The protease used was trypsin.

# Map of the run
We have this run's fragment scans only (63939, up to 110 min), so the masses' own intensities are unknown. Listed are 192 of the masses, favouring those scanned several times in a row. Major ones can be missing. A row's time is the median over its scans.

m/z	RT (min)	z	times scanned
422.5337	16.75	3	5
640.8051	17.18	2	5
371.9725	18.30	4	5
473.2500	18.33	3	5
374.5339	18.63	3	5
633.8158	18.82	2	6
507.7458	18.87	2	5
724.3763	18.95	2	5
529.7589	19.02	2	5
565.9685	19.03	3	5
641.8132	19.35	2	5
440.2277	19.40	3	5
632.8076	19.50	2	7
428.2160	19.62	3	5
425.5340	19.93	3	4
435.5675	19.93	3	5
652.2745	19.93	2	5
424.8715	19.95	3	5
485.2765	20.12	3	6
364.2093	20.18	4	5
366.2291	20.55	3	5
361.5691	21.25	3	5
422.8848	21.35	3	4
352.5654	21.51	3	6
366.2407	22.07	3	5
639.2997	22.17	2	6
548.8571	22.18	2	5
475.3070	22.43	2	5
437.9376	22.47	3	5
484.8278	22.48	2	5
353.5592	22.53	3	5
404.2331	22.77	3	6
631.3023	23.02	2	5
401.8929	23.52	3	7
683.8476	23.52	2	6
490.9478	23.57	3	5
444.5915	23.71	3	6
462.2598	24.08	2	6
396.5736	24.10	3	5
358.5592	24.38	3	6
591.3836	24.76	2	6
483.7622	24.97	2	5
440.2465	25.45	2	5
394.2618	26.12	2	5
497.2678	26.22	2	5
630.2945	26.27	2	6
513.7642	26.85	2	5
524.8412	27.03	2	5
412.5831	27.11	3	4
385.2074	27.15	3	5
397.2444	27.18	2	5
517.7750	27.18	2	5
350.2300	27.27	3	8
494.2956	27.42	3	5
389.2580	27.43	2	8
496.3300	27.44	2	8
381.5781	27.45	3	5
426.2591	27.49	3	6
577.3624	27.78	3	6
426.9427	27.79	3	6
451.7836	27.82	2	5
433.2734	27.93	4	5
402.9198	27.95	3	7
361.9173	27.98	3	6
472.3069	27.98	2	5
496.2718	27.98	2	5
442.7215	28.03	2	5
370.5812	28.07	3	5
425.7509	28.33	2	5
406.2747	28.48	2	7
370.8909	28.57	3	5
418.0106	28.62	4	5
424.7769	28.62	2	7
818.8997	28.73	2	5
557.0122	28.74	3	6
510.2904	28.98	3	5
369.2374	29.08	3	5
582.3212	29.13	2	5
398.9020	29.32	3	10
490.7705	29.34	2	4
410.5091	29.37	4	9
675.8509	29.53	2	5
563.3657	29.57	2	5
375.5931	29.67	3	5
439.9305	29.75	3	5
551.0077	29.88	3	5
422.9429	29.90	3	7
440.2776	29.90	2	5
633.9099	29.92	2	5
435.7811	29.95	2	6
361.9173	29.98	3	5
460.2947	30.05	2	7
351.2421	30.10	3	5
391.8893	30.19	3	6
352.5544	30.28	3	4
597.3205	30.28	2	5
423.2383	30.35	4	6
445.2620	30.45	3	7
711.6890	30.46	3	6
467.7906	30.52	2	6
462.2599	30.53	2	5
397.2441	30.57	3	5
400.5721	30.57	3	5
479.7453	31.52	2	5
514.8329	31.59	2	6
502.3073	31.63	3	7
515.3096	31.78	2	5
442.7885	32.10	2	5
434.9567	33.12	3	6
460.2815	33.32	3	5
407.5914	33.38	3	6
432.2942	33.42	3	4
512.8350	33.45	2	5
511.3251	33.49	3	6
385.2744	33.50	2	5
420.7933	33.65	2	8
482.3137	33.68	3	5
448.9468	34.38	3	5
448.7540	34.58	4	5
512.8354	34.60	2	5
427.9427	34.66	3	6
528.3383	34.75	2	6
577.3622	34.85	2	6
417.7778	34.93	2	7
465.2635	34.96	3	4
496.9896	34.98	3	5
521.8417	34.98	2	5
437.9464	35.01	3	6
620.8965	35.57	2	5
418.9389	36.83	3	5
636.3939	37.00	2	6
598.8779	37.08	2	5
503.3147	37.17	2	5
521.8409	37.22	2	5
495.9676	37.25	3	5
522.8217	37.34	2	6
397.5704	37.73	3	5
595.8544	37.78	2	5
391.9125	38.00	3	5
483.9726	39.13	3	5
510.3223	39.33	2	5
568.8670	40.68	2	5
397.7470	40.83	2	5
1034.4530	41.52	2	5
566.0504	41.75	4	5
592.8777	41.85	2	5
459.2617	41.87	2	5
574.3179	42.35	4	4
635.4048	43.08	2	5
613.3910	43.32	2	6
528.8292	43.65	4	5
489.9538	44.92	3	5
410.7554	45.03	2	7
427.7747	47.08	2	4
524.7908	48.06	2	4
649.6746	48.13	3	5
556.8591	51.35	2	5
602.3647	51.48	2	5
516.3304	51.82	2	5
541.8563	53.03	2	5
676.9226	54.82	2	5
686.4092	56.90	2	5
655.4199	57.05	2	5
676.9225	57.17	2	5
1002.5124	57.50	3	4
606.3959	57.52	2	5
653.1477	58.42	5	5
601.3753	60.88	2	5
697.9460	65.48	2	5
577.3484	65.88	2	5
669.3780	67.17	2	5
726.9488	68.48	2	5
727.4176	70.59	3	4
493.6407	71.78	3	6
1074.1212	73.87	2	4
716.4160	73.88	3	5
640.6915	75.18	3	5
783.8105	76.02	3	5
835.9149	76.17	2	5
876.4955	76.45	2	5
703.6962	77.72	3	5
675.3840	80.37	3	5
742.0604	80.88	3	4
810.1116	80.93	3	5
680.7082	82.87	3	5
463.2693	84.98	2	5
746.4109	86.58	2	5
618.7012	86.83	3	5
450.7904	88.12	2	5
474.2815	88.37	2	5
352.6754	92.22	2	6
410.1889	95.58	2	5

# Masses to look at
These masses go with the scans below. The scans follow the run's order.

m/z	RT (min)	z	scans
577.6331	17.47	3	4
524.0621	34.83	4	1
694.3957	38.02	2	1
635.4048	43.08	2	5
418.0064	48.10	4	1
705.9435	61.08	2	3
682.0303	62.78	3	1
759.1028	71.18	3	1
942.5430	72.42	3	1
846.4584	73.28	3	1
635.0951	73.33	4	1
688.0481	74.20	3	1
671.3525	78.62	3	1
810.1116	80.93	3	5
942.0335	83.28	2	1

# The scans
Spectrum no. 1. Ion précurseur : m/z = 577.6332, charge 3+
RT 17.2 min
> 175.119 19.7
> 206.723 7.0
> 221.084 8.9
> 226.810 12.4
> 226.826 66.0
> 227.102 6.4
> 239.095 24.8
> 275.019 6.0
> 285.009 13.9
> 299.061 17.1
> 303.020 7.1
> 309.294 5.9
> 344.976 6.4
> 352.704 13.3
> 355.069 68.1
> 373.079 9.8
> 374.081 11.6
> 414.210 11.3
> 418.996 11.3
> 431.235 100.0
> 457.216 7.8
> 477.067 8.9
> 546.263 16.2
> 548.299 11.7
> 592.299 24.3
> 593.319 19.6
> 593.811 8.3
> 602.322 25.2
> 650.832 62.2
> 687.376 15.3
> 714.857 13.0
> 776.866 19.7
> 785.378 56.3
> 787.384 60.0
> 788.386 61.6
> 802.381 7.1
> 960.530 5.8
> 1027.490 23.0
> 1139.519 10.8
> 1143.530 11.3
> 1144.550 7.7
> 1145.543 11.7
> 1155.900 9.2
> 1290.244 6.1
Likeliest peptide: (+304.21)-QDRPQQQN(+0.98)QQR
Confidence: 0.99
Labelled peaks: y1 175.119; b3²⁺ 352.704; y3-NH3 414.210; y3 431.235; y4 546.263; b2 548.299; y9²⁺ 592.299; b7²⁺ 593.319; b8²⁺ 650.832; b3-NH3 687.376; b9²⁺ 714.857; y6 802.381; y8 1027.490

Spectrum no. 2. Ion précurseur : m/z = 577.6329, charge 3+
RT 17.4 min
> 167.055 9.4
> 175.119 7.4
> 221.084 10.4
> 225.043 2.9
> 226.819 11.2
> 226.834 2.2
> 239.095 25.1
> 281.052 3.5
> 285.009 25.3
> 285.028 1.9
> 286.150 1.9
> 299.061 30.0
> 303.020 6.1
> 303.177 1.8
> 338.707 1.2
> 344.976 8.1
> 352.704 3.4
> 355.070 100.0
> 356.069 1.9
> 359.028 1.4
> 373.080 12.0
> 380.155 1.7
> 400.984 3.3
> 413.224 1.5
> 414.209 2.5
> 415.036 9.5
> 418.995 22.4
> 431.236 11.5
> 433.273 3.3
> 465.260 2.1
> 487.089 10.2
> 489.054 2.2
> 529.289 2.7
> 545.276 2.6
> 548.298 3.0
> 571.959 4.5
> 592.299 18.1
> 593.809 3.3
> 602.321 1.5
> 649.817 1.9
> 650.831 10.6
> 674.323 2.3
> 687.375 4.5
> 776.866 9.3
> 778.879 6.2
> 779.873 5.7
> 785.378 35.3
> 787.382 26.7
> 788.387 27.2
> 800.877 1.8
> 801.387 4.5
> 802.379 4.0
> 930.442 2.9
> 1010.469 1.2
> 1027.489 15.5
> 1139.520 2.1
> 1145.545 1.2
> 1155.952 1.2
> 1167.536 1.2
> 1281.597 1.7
The same precursor as scan 1 and at about the same time. A modification may sit on another residue here, which would move the fragments between the two sites. Shared peaks include that scan's b2, b3²⁺, b8²⁺, y1, y3, y6, y8 and y9²⁺.
Likeliest peptide: (+304.21)-QDRPQQQ(+0.98)NQQR
Confidence: 0.85
Close rivals: (+304.21)-QDRPQQQN(+0.98)QQR (0.10)
Too few site-determining ions to place the modification firmly.
Labelled peaks under the best match: y1 175.119; y2-NH3 286.150; y2 303.177; b3²⁺ 352.704; y3-H2O 413.224; y3-NH3 414.209; y3 431.236; b1 433.273; b5²⁺ 465.260; b6²⁺ 529.289; y4 545.276; b2 548.298; precursor-NH3³⁺ 571.959; y9²⁺ 592.299; b7²⁺ 593.809; y10²⁺ 649.817; b8²⁺ 650.831; y5 674.323; b3-NH3 687.375; y6 802.379; y7 930.442; y8-NH3 1010.469; y8 1027.489; y10-NH3 1281.597

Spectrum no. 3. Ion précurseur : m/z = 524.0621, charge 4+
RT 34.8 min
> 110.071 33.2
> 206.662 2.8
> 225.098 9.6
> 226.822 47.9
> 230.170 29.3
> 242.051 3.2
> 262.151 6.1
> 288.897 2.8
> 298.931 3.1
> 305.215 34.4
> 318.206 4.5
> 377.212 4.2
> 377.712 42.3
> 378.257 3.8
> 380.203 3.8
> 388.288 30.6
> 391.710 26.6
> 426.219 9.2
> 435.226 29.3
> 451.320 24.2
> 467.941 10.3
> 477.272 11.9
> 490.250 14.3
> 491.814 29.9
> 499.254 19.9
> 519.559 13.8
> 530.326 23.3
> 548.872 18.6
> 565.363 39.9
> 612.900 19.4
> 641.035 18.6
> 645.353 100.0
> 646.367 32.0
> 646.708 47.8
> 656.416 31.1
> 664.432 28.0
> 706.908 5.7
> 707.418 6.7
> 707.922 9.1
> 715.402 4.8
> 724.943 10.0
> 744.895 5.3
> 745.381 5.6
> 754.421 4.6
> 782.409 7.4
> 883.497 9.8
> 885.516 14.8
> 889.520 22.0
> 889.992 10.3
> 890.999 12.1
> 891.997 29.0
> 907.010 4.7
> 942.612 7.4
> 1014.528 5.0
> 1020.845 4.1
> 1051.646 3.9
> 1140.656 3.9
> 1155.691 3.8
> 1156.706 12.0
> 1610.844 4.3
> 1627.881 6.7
Likeliest peptide: (+304.21)-PQDHSQK(+304.21)VNK(+304.21)
Confidence: 0.99
Labelled peaks: imm(H) 110.071; int. HS 225.098; cleaved tag 305.215; b4²⁺ 391.710; b5-H2O²⁺ 426.219; b5²⁺ 435.226; y1 451.320; b7³⁺ 477.272; b6-H2O²⁺ 490.250; b6²⁺ 499.254; precursor-H2O⁴⁺ 519.559; b2 530.326; y4²⁺ 548.872; y2 565.363; y5²⁺ 612.900; b3 645.353; y6²⁺ 656.416; y3 664.432; b7²⁺ 715.402; y7²⁺ 724.943; a4 754.421; b4 782.409

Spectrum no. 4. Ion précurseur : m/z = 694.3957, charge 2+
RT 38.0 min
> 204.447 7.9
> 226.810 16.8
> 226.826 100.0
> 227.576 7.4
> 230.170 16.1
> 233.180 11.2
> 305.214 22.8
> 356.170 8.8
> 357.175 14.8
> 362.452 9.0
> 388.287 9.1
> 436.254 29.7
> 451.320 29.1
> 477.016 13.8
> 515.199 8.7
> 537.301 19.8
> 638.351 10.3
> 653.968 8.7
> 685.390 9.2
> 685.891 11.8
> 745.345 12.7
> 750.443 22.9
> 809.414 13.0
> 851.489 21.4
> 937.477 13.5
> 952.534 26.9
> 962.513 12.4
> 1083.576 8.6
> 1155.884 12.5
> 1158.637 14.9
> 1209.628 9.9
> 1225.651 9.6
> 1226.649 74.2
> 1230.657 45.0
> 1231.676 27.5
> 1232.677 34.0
Likeliest peptide: (+304.21)-MTTGNQK(+304.21)
Confidence: 0.98
Labelled peaks: cleaved tag 305.214; b1 436.254; y1 451.320; b2 537.301; b3 638.351; precursor-H2O²⁺ 685.390; precursor-H2O²⁺ M+1 685.891; y4 750.443; b5 809.414; y5 851.489; b6 937.477; y6 952.534

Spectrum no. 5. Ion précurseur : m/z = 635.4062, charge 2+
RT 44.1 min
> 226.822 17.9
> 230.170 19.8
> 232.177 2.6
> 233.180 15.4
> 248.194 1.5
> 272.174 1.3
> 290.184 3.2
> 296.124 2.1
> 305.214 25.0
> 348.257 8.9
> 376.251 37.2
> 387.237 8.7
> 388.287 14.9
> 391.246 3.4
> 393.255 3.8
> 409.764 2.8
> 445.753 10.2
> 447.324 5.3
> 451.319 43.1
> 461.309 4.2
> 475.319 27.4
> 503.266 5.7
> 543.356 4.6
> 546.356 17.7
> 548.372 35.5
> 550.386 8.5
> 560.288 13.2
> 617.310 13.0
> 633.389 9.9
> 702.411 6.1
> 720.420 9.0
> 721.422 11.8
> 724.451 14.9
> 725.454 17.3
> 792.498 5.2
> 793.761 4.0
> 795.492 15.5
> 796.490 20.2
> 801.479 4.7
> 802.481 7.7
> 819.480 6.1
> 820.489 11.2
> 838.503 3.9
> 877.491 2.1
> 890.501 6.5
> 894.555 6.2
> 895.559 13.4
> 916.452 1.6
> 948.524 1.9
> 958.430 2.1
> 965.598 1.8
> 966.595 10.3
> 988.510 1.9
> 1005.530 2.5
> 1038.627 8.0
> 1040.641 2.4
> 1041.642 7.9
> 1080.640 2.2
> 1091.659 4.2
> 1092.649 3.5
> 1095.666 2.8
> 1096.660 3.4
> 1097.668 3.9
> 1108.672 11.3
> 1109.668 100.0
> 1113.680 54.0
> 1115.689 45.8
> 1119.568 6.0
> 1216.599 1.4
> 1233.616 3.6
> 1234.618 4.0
Likeliest peptide: (+304.21)-AVASSVK(+304.21)
Confidence: 0.99
Labelled peaks: cleaved tag 305.214; a1 348.257; b1 376.251; a2 447.324; y1 451.319; b2 475.319; b3 546.356; y2 550.386; b4 633.389; b5-H2O 702.411; b5 720.420; y4 724.451; y5 795.492; b6-H2O 801.479; b6 819.480; y6 894.555

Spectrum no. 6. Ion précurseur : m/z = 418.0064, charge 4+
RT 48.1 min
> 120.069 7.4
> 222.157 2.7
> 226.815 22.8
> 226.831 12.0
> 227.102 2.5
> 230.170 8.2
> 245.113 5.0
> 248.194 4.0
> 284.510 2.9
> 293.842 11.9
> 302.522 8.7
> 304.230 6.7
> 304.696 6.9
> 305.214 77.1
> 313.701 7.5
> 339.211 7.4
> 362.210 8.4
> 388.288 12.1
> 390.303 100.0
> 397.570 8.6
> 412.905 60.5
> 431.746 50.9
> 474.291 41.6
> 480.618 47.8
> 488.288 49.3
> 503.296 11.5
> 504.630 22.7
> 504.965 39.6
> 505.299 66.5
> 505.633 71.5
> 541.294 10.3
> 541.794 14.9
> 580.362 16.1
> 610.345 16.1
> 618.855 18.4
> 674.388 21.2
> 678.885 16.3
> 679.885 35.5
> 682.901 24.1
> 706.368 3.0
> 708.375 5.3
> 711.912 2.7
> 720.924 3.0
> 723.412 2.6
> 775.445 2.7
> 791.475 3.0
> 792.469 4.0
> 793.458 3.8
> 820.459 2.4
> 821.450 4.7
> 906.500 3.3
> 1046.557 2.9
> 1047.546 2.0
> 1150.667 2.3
Likeliest peptide: (+304.21)-FRDRLPEK(+304.21)
Confidence: 0.55
Labelled peaks: b4³⁺ 293.842; b2²⁺ 304.696; cleaved tag 305.214; y3²⁺ 339.211; b3²⁺ 362.210; b4-NH3²⁺ 431.746; b5-NH3²⁺ 488.288; y2 580.362; b3 723.412

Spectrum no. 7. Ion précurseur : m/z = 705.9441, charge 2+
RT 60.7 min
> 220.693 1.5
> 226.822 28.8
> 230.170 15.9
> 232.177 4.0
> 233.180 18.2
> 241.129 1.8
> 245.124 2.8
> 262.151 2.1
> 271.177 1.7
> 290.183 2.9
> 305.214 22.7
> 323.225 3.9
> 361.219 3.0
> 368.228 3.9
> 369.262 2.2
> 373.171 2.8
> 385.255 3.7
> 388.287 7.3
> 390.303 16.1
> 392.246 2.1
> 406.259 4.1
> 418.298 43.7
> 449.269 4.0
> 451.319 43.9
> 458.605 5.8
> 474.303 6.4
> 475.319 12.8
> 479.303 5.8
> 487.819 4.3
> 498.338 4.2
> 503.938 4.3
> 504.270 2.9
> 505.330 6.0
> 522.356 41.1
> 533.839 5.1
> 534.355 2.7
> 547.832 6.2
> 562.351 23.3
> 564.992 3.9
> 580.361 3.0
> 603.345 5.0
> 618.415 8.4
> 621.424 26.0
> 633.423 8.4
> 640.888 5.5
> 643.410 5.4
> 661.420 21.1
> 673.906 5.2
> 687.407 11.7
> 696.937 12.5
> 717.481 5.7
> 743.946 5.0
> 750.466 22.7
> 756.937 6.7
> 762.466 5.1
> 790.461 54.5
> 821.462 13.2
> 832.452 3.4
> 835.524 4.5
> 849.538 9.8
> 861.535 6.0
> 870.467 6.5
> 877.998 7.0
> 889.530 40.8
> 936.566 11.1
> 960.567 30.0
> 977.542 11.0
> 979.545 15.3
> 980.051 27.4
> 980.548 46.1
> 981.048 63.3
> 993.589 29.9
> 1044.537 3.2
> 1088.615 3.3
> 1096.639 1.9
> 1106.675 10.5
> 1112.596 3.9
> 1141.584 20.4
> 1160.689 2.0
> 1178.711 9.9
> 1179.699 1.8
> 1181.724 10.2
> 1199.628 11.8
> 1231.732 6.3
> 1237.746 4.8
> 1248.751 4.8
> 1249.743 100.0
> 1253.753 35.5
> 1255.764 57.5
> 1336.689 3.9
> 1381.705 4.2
Likeliest peptide: (+304.21)-LGSVEVAK(+304.21)
Confidence: 0.99
Labelled peaks: cleaved tag 305.214; int. GSVE 373.171; a1 390.303; b1 418.298; y1 451.319; b2 475.319; y2-NH3 505.330; y2 522.356; a3 534.355; b3 562.351; y3 621.424; a4 633.423; b4-H2O 643.410; b4 661.420; precursor-H2O²⁺ 696.937; y4 750.466; a5 762.466; b5 790.461; y5 849.538; a6 861.535; b6 889.530; y6 936.566; b7 960.567; y7 993.589
Probably mixed in: (+304.21)-SILVTRPSPAGEELVSR (3+), giving y2 262.151; y3 361.219; y4 474.303; y5 603.345; b3 618.415; b4 717.481; y10 1044.537; y11 1141.584; b9 1255.764

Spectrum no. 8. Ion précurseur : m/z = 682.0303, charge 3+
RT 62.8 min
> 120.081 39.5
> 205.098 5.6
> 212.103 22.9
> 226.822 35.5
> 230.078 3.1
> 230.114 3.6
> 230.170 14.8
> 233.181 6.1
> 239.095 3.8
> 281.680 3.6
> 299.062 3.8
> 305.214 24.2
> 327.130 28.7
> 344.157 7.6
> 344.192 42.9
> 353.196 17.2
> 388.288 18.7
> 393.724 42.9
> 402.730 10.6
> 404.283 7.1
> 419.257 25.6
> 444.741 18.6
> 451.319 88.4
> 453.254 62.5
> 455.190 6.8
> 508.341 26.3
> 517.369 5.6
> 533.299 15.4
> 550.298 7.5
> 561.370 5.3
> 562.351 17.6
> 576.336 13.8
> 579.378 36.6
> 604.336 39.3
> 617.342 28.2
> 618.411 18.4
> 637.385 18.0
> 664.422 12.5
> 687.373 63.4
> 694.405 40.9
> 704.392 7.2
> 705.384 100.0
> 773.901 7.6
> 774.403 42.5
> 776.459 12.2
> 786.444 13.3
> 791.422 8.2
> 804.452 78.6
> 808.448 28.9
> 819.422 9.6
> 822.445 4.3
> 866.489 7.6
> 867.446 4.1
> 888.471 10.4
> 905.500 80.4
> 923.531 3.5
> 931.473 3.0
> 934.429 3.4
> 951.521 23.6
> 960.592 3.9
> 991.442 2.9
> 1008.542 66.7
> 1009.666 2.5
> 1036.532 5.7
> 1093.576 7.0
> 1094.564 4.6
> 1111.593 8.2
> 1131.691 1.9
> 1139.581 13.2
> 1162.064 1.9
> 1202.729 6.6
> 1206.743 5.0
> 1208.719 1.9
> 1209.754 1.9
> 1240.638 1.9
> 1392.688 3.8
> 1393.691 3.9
Likeliest peptide: (+304.21)-NGGATVFGMPNDQK(+304.21)
Confidence: 0.99
Labelled peaks: imm(F) 120.081; int. FG 205.098; int. PN 212.103; int. ND 230.078; int. GAT 230.114; y2-NH3²⁺ 281.680; cleaved tag 305.214; int. PND 327.130; b1 419.257; y5-NH3²⁺ 444.741; y1 451.319; y5²⁺ 453.254; int. PNDQ 455.190; b3 533.299; y2-H2O 561.370; y2-NH3 562.351; y2 579.378; b4 604.336; b5-H2O 687.373; y3 694.405; b5 705.384; a6 776.459; b6-H2O 786.444; y4-NH3 791.422; b6 804.452; y4 808.448; y5-NH3 888.471; y5 905.500; a7 923.531; b7 951.521; b8 1008.542; y6 1036.532; a9 1111.593; b9 1139.581; y8 1240.638

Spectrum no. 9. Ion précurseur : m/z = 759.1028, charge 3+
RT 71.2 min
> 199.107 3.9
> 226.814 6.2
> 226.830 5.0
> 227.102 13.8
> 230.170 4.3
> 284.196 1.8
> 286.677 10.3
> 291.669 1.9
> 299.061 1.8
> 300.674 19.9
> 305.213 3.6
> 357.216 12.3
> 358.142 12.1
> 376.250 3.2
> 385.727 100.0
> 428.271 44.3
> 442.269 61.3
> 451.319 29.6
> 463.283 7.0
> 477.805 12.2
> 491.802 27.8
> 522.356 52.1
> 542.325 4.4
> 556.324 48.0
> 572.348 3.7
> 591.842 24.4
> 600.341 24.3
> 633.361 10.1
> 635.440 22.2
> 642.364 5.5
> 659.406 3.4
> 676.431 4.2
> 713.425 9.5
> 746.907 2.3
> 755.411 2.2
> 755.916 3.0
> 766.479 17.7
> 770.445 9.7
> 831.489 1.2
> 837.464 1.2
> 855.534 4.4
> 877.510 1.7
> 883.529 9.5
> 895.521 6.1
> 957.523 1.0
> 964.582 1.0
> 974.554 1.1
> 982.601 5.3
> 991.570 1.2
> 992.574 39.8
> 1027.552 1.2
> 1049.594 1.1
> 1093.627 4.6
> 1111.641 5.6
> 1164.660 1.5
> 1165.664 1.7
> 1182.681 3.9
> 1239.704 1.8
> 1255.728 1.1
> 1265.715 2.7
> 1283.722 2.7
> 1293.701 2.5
Likeliest peptide: (+304.21)-ASHLGLVEATPEMIAK(+304.21)
Confidence: 0.99
Labelled peaks: int. TP 199.107; int. PE 227.102; int. LGL 284.196; b3-H2O²⁺ 291.669; b3²⁺ 300.674; cleaved tag 305.213; b4²⁺ 357.216; int. PEM 358.142; b1 376.250; b5²⁺ 385.727; b6²⁺ 442.269; y1 451.319; b2 463.283; b7²⁺ 491.802; y2 522.356; b8²⁺ 556.324; a3 572.348; b9²⁺ 591.842; b3 600.341; b10-H2O²⁺ 633.361; y3 635.440; b10²⁺ 642.364; b4 713.425; b12²⁺ 755.411; b12²⁺ M+1 755.916; y4 766.479; b5 770.445; a6 855.534; y5-H2O 877.510; b6 883.529; y5 895.521; b7-H2O 964.582; b7 982.601; y6 992.574; y7 1093.627; b8 1111.641; y8 1164.660; y8 M+1 1165.664; b9 1182.681; a10 1255.728; b10-H2O 1265.715; b10 1283.722; y9 1293.701

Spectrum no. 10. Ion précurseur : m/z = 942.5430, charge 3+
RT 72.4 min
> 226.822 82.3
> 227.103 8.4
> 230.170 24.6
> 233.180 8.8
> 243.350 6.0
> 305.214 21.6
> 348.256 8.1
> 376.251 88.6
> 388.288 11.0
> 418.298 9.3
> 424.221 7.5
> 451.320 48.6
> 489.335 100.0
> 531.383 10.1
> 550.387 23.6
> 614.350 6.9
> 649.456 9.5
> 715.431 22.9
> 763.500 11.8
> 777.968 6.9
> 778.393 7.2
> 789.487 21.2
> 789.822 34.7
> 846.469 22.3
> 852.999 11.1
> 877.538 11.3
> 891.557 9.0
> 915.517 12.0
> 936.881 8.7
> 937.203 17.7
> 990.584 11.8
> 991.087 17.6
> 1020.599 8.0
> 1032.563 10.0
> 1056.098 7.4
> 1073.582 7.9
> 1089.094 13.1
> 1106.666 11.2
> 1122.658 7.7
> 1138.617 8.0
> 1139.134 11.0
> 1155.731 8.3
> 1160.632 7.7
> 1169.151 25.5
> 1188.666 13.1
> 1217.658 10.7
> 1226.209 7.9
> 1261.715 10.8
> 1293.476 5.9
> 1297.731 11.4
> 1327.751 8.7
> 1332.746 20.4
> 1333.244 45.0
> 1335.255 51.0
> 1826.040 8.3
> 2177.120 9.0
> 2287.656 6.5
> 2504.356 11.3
Likeliest peptide: (+304.21)-ALPEMPESLK(+304.21)TEQNVVK(+304.21)
Confidence: 0.99
Labelled peaks: int. PE 227.103; cleaved tag 305.214; a1 348.256; b1 376.251; y1 451.320; b2 489.335; y2 550.387; y3 649.456; b4 715.431; y4 763.500; b5 846.469; b10²⁺ 852.999; y10²⁺ 877.538; y5 891.557; y12²⁺ 990.584; y12²⁺ M+1 991.087; y6 1020.599; y13²⁺ 1056.098; b14²⁺ 1089.094; b15²⁺ 1138.617; y15-NH3²⁺ 1160.632; y15²⁺ 1169.151

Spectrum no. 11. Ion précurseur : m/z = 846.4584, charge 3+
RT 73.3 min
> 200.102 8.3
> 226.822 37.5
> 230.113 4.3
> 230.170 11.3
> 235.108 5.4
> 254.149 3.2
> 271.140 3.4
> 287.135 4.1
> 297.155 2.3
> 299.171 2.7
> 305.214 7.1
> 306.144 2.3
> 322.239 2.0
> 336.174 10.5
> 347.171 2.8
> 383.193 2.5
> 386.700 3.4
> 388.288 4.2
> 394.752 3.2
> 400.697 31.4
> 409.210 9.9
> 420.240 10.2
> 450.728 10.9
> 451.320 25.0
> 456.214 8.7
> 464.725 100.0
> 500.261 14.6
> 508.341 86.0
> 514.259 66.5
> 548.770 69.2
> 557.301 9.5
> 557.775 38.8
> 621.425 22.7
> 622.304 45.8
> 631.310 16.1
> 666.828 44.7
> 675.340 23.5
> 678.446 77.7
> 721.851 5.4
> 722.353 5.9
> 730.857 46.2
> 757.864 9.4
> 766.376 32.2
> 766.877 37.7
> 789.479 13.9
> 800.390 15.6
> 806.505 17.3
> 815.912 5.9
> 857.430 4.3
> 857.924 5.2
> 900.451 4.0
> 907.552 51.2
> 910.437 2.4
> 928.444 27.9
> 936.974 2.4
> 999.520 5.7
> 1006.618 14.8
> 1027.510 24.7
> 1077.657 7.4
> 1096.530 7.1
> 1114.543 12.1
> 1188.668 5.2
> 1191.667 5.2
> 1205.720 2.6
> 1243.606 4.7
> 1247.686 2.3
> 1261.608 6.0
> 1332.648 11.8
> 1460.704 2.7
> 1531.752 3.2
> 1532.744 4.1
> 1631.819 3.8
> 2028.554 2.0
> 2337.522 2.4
Likeliest peptide: (+304.21)-DHNEQVSFAQAVTQGLGK(+304.21)
Confidence: 0.99
Labelled peaks: int. AQ 200.102; int. TQ 230.113; int. SF 235.108; int. AQA 271.140; int. TQG 287.135; int. QAV 299.171; cleaved tag 305.214; int. SFA 306.144; b3²⁺ 336.174; int. FAQ 347.171; b4²⁺ 400.697; b1 420.240; y1 451.320; b5-NH3²⁺ 456.214; b5²⁺ 464.725; y2 508.341; b6²⁺ 514.259; b7-H2O²⁺ 548.770; b2 557.301; b7²⁺ 557.775; y3 621.425; b8-H2O²⁺ 622.304; b8²⁺ 631.310; b9²⁺ 666.828; y4 678.446; b10-H2O²⁺ 721.851; b10-H2O²⁺ M+1 722.353; b10²⁺ 730.857; b11-NH3²⁺ 757.864; b11²⁺ 766.376; b11²⁺ M+1 766.877; y5-NH3 789.479; b4 800.390; y5 806.505; b12²⁺ 815.912; b13-H2O²⁺ 857.430; b13-NH3²⁺ 857.924; a5 900.451; y6 907.552; b5-H2O 910.437; b5 928.444; a6 999.520; y7 1006.618; b6 1027.510; y8 1077.657; b7-H2O 1096.530; b7 1114.543; y9 1205.720; b8-H2O 1243.606; b8 1261.608; b9 1332.648; b10 1460.704; b11 1531.752; b11 M+1 1532.744

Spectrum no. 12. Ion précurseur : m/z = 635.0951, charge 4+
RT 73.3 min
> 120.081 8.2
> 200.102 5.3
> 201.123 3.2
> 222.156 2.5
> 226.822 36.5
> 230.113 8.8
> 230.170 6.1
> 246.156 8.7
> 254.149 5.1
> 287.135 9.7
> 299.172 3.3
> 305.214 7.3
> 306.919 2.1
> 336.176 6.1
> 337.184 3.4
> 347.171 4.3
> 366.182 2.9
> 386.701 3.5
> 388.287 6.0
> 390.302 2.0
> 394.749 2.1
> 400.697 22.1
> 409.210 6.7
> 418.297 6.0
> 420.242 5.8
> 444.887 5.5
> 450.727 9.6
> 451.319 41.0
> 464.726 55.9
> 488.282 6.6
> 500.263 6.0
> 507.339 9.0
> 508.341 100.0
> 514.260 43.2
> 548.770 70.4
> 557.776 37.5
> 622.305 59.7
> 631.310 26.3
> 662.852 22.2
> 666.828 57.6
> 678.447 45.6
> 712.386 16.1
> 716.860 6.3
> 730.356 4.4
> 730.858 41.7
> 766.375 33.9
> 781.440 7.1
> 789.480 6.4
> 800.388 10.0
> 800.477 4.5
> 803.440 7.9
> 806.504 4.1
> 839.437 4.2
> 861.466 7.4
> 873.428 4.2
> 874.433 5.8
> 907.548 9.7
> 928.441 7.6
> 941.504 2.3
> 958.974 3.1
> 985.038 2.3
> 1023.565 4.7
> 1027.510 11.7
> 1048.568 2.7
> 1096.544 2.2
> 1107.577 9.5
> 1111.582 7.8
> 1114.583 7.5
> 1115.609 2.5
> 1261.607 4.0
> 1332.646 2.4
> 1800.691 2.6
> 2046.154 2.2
The same neutral mass as scan 11, at another charge and at about the same time. Shared peaks include that scan's b9²⁺, b10²⁺, b11²⁺, y1, y2, y4, y5 and y6.
Likeliest peptide: (+304.21)-DHNEQVSFAQAVTQGLGK(+304.21)
Confidence: 0.99
Labelled peaks: imm(F) 120.081; int. AQ 200.102; int. VT 201.123; int. TQ 230.113; int. TQG 287.135; int. QAV 299.172; cleaved tag 305.214; b3²⁺ 336.176; int. FAQ 347.171; b4²⁺ 400.697; b1 420.242; y1 451.319; b5²⁺ 464.726; y2 508.341; b6²⁺ 514.260; b7-H2O²⁺ 548.770; b7²⁺ 557.776; b8-H2O²⁺ 622.305; b8²⁺ 631.310; b9²⁺ 666.828; y4 678.447; b10²⁺ 730.858; b11²⁺ 766.375; y5-NH3 789.480; b4 800.388; y5 806.504; y6 907.548; b5 928.441; b15²⁺ 958.974; b6 1027.510; b8 1261.607; b9 1332.646

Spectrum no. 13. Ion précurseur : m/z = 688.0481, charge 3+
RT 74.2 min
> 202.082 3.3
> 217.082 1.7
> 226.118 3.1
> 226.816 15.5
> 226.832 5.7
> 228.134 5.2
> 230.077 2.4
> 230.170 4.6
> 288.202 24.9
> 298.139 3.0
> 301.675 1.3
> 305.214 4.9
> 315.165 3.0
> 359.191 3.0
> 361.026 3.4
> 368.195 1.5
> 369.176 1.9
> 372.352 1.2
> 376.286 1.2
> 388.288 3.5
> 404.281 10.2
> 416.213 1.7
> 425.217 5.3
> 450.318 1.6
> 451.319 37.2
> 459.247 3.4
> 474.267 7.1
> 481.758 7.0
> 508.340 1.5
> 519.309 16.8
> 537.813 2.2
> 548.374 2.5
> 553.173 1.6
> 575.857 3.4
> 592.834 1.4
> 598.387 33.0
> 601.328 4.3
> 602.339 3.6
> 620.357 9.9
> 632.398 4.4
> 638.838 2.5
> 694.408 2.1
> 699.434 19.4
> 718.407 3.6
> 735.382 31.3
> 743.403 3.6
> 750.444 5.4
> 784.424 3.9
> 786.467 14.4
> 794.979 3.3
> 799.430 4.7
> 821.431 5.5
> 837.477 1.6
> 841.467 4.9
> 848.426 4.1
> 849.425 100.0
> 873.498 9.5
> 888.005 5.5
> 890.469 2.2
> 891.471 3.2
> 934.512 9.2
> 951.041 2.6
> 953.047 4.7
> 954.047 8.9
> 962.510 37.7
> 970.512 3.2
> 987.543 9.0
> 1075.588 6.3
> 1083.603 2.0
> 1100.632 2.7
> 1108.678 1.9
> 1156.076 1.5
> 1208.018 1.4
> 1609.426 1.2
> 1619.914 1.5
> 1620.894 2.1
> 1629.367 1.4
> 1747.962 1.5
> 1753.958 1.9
Likeliest peptide: (+304.21)-VDTDNILNSSTFK(+304.21)
Confidence: 0.99
Labelled peaks: int. NS 202.082; int. DT 217.082; int. NI 228.134; int. DN 230.077; cleaved tag 305.214; int. LNS 315.165; a1 376.286; b1 404.281; y1 451.319; b2 519.309; y2 598.387; b3 620.357; y3 699.434; b4 735.382; y4 786.467; a5 821.431; b5 849.425; y5 873.498; a6 934.512; b6 962.510; y6-NH3 970.512; y6 987.543; b7 1075.588; y7-NH3 1083.603; y7 1100.632

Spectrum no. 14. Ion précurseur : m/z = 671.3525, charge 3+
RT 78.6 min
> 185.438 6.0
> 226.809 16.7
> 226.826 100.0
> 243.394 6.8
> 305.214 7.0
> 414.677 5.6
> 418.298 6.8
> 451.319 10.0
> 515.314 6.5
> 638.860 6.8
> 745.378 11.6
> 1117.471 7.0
Likeliest peptide: no peptide assigned

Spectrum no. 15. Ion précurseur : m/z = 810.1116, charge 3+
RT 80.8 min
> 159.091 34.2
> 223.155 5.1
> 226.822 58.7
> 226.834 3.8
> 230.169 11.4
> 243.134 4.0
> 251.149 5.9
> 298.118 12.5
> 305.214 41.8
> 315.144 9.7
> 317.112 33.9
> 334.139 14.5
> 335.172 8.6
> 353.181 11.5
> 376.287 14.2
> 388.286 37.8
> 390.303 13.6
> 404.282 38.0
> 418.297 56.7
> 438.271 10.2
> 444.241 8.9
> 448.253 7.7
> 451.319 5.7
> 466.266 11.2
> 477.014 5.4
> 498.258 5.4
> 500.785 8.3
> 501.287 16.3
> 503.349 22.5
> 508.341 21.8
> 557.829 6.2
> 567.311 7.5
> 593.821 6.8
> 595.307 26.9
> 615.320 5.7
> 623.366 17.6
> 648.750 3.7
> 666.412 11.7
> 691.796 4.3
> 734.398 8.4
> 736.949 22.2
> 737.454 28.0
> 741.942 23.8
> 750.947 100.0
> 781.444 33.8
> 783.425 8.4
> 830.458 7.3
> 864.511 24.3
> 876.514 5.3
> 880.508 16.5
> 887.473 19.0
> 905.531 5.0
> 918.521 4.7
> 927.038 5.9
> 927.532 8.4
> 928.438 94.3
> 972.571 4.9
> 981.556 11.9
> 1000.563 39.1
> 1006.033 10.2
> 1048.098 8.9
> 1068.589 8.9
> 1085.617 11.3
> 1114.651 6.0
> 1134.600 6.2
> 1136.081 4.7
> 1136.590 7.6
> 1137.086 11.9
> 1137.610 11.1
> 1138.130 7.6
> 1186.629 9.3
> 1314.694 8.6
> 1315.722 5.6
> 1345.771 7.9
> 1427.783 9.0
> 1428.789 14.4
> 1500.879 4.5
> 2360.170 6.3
Likeliest peptide: (+304.21)-VVYDVTSK(+304.21)PPGTIEWE
Confidence: 0.99
Labelled peaks: imm(W) 159.091; cleaved tag 305.214; y2 334.139; int. PPGT 353.181; a1 376.287; b1 404.282; int. PPGTI 466.266; int. PGTIE 498.258; b2 503.349; int. PPGTIE 595.307; b3 666.412; b8-H2O²⁺ 741.942; b8²⁺ 750.947; b4 781.444; b11²⁺ 876.514; b5 880.508; b12-NH3²⁺ 918.521; b12²⁺ 927.038; b12²⁺ M+1 927.532; y8 928.438; b6 981.556; b14²⁺ 1048.098; b7 1068.589; b8 1500.879

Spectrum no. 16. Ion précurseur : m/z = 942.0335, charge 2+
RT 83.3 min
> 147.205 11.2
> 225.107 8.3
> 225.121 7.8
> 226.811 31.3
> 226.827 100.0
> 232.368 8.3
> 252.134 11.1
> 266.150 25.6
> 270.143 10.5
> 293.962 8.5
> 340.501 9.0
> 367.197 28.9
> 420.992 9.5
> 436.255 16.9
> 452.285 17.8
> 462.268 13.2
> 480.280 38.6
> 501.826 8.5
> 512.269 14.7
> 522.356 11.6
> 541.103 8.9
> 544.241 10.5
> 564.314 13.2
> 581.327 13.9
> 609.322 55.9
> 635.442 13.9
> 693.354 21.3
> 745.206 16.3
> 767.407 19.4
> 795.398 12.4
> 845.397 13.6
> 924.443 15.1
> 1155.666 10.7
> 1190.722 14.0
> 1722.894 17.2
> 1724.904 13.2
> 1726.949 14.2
Likeliest peptide: (+304.21)-MQEPVLMDLAK(+304.21)
Confidence: 0.90
Labelled peaks: b1 436.255; y2 522.356; b2 564.314; y3 635.442; b3 693.354; y8 1190.722

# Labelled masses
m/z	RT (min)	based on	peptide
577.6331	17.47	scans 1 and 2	(+304.21)-QDRPQQQN(+0.98)QQR
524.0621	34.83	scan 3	(+304.21)-PQDHSQK(+304.21)VNK(+304.21)
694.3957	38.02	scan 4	(+304.21)-MTTGNQK(+304.21)
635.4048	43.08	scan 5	(+304.21)-AVASSVK(+304.21)
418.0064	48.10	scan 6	(+304.21)-FRDRLPEK(+304.21) (uncertain)
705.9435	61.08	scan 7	(+304.21)-LGSVEVAK(+304.21)
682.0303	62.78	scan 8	(+304.21)-NGGATVFGMPNDQK(+304.21)
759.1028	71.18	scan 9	(+304.21)-ASHLGLVEATPEMIAK(+304.21)
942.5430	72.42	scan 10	(+304.21)-ALPEMPESLK(+304.21)TEQNVVK(+304.21)
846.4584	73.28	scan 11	(+304.21)-DHNEQVSFAQAVTQGLGK(+304.21)
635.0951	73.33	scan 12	(+304.21)-DHNEQVSFAQAVTQGLGK(+304.21)
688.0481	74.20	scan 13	(+304.21)-VDTDNILNSSTFK(+304.21)
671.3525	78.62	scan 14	unknown
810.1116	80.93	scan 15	(+304.21)-VVYDVTSK(+304.21)PPGTIEWE
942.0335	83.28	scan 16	(+304.21)-MQEPVLMDLAK(+304.21)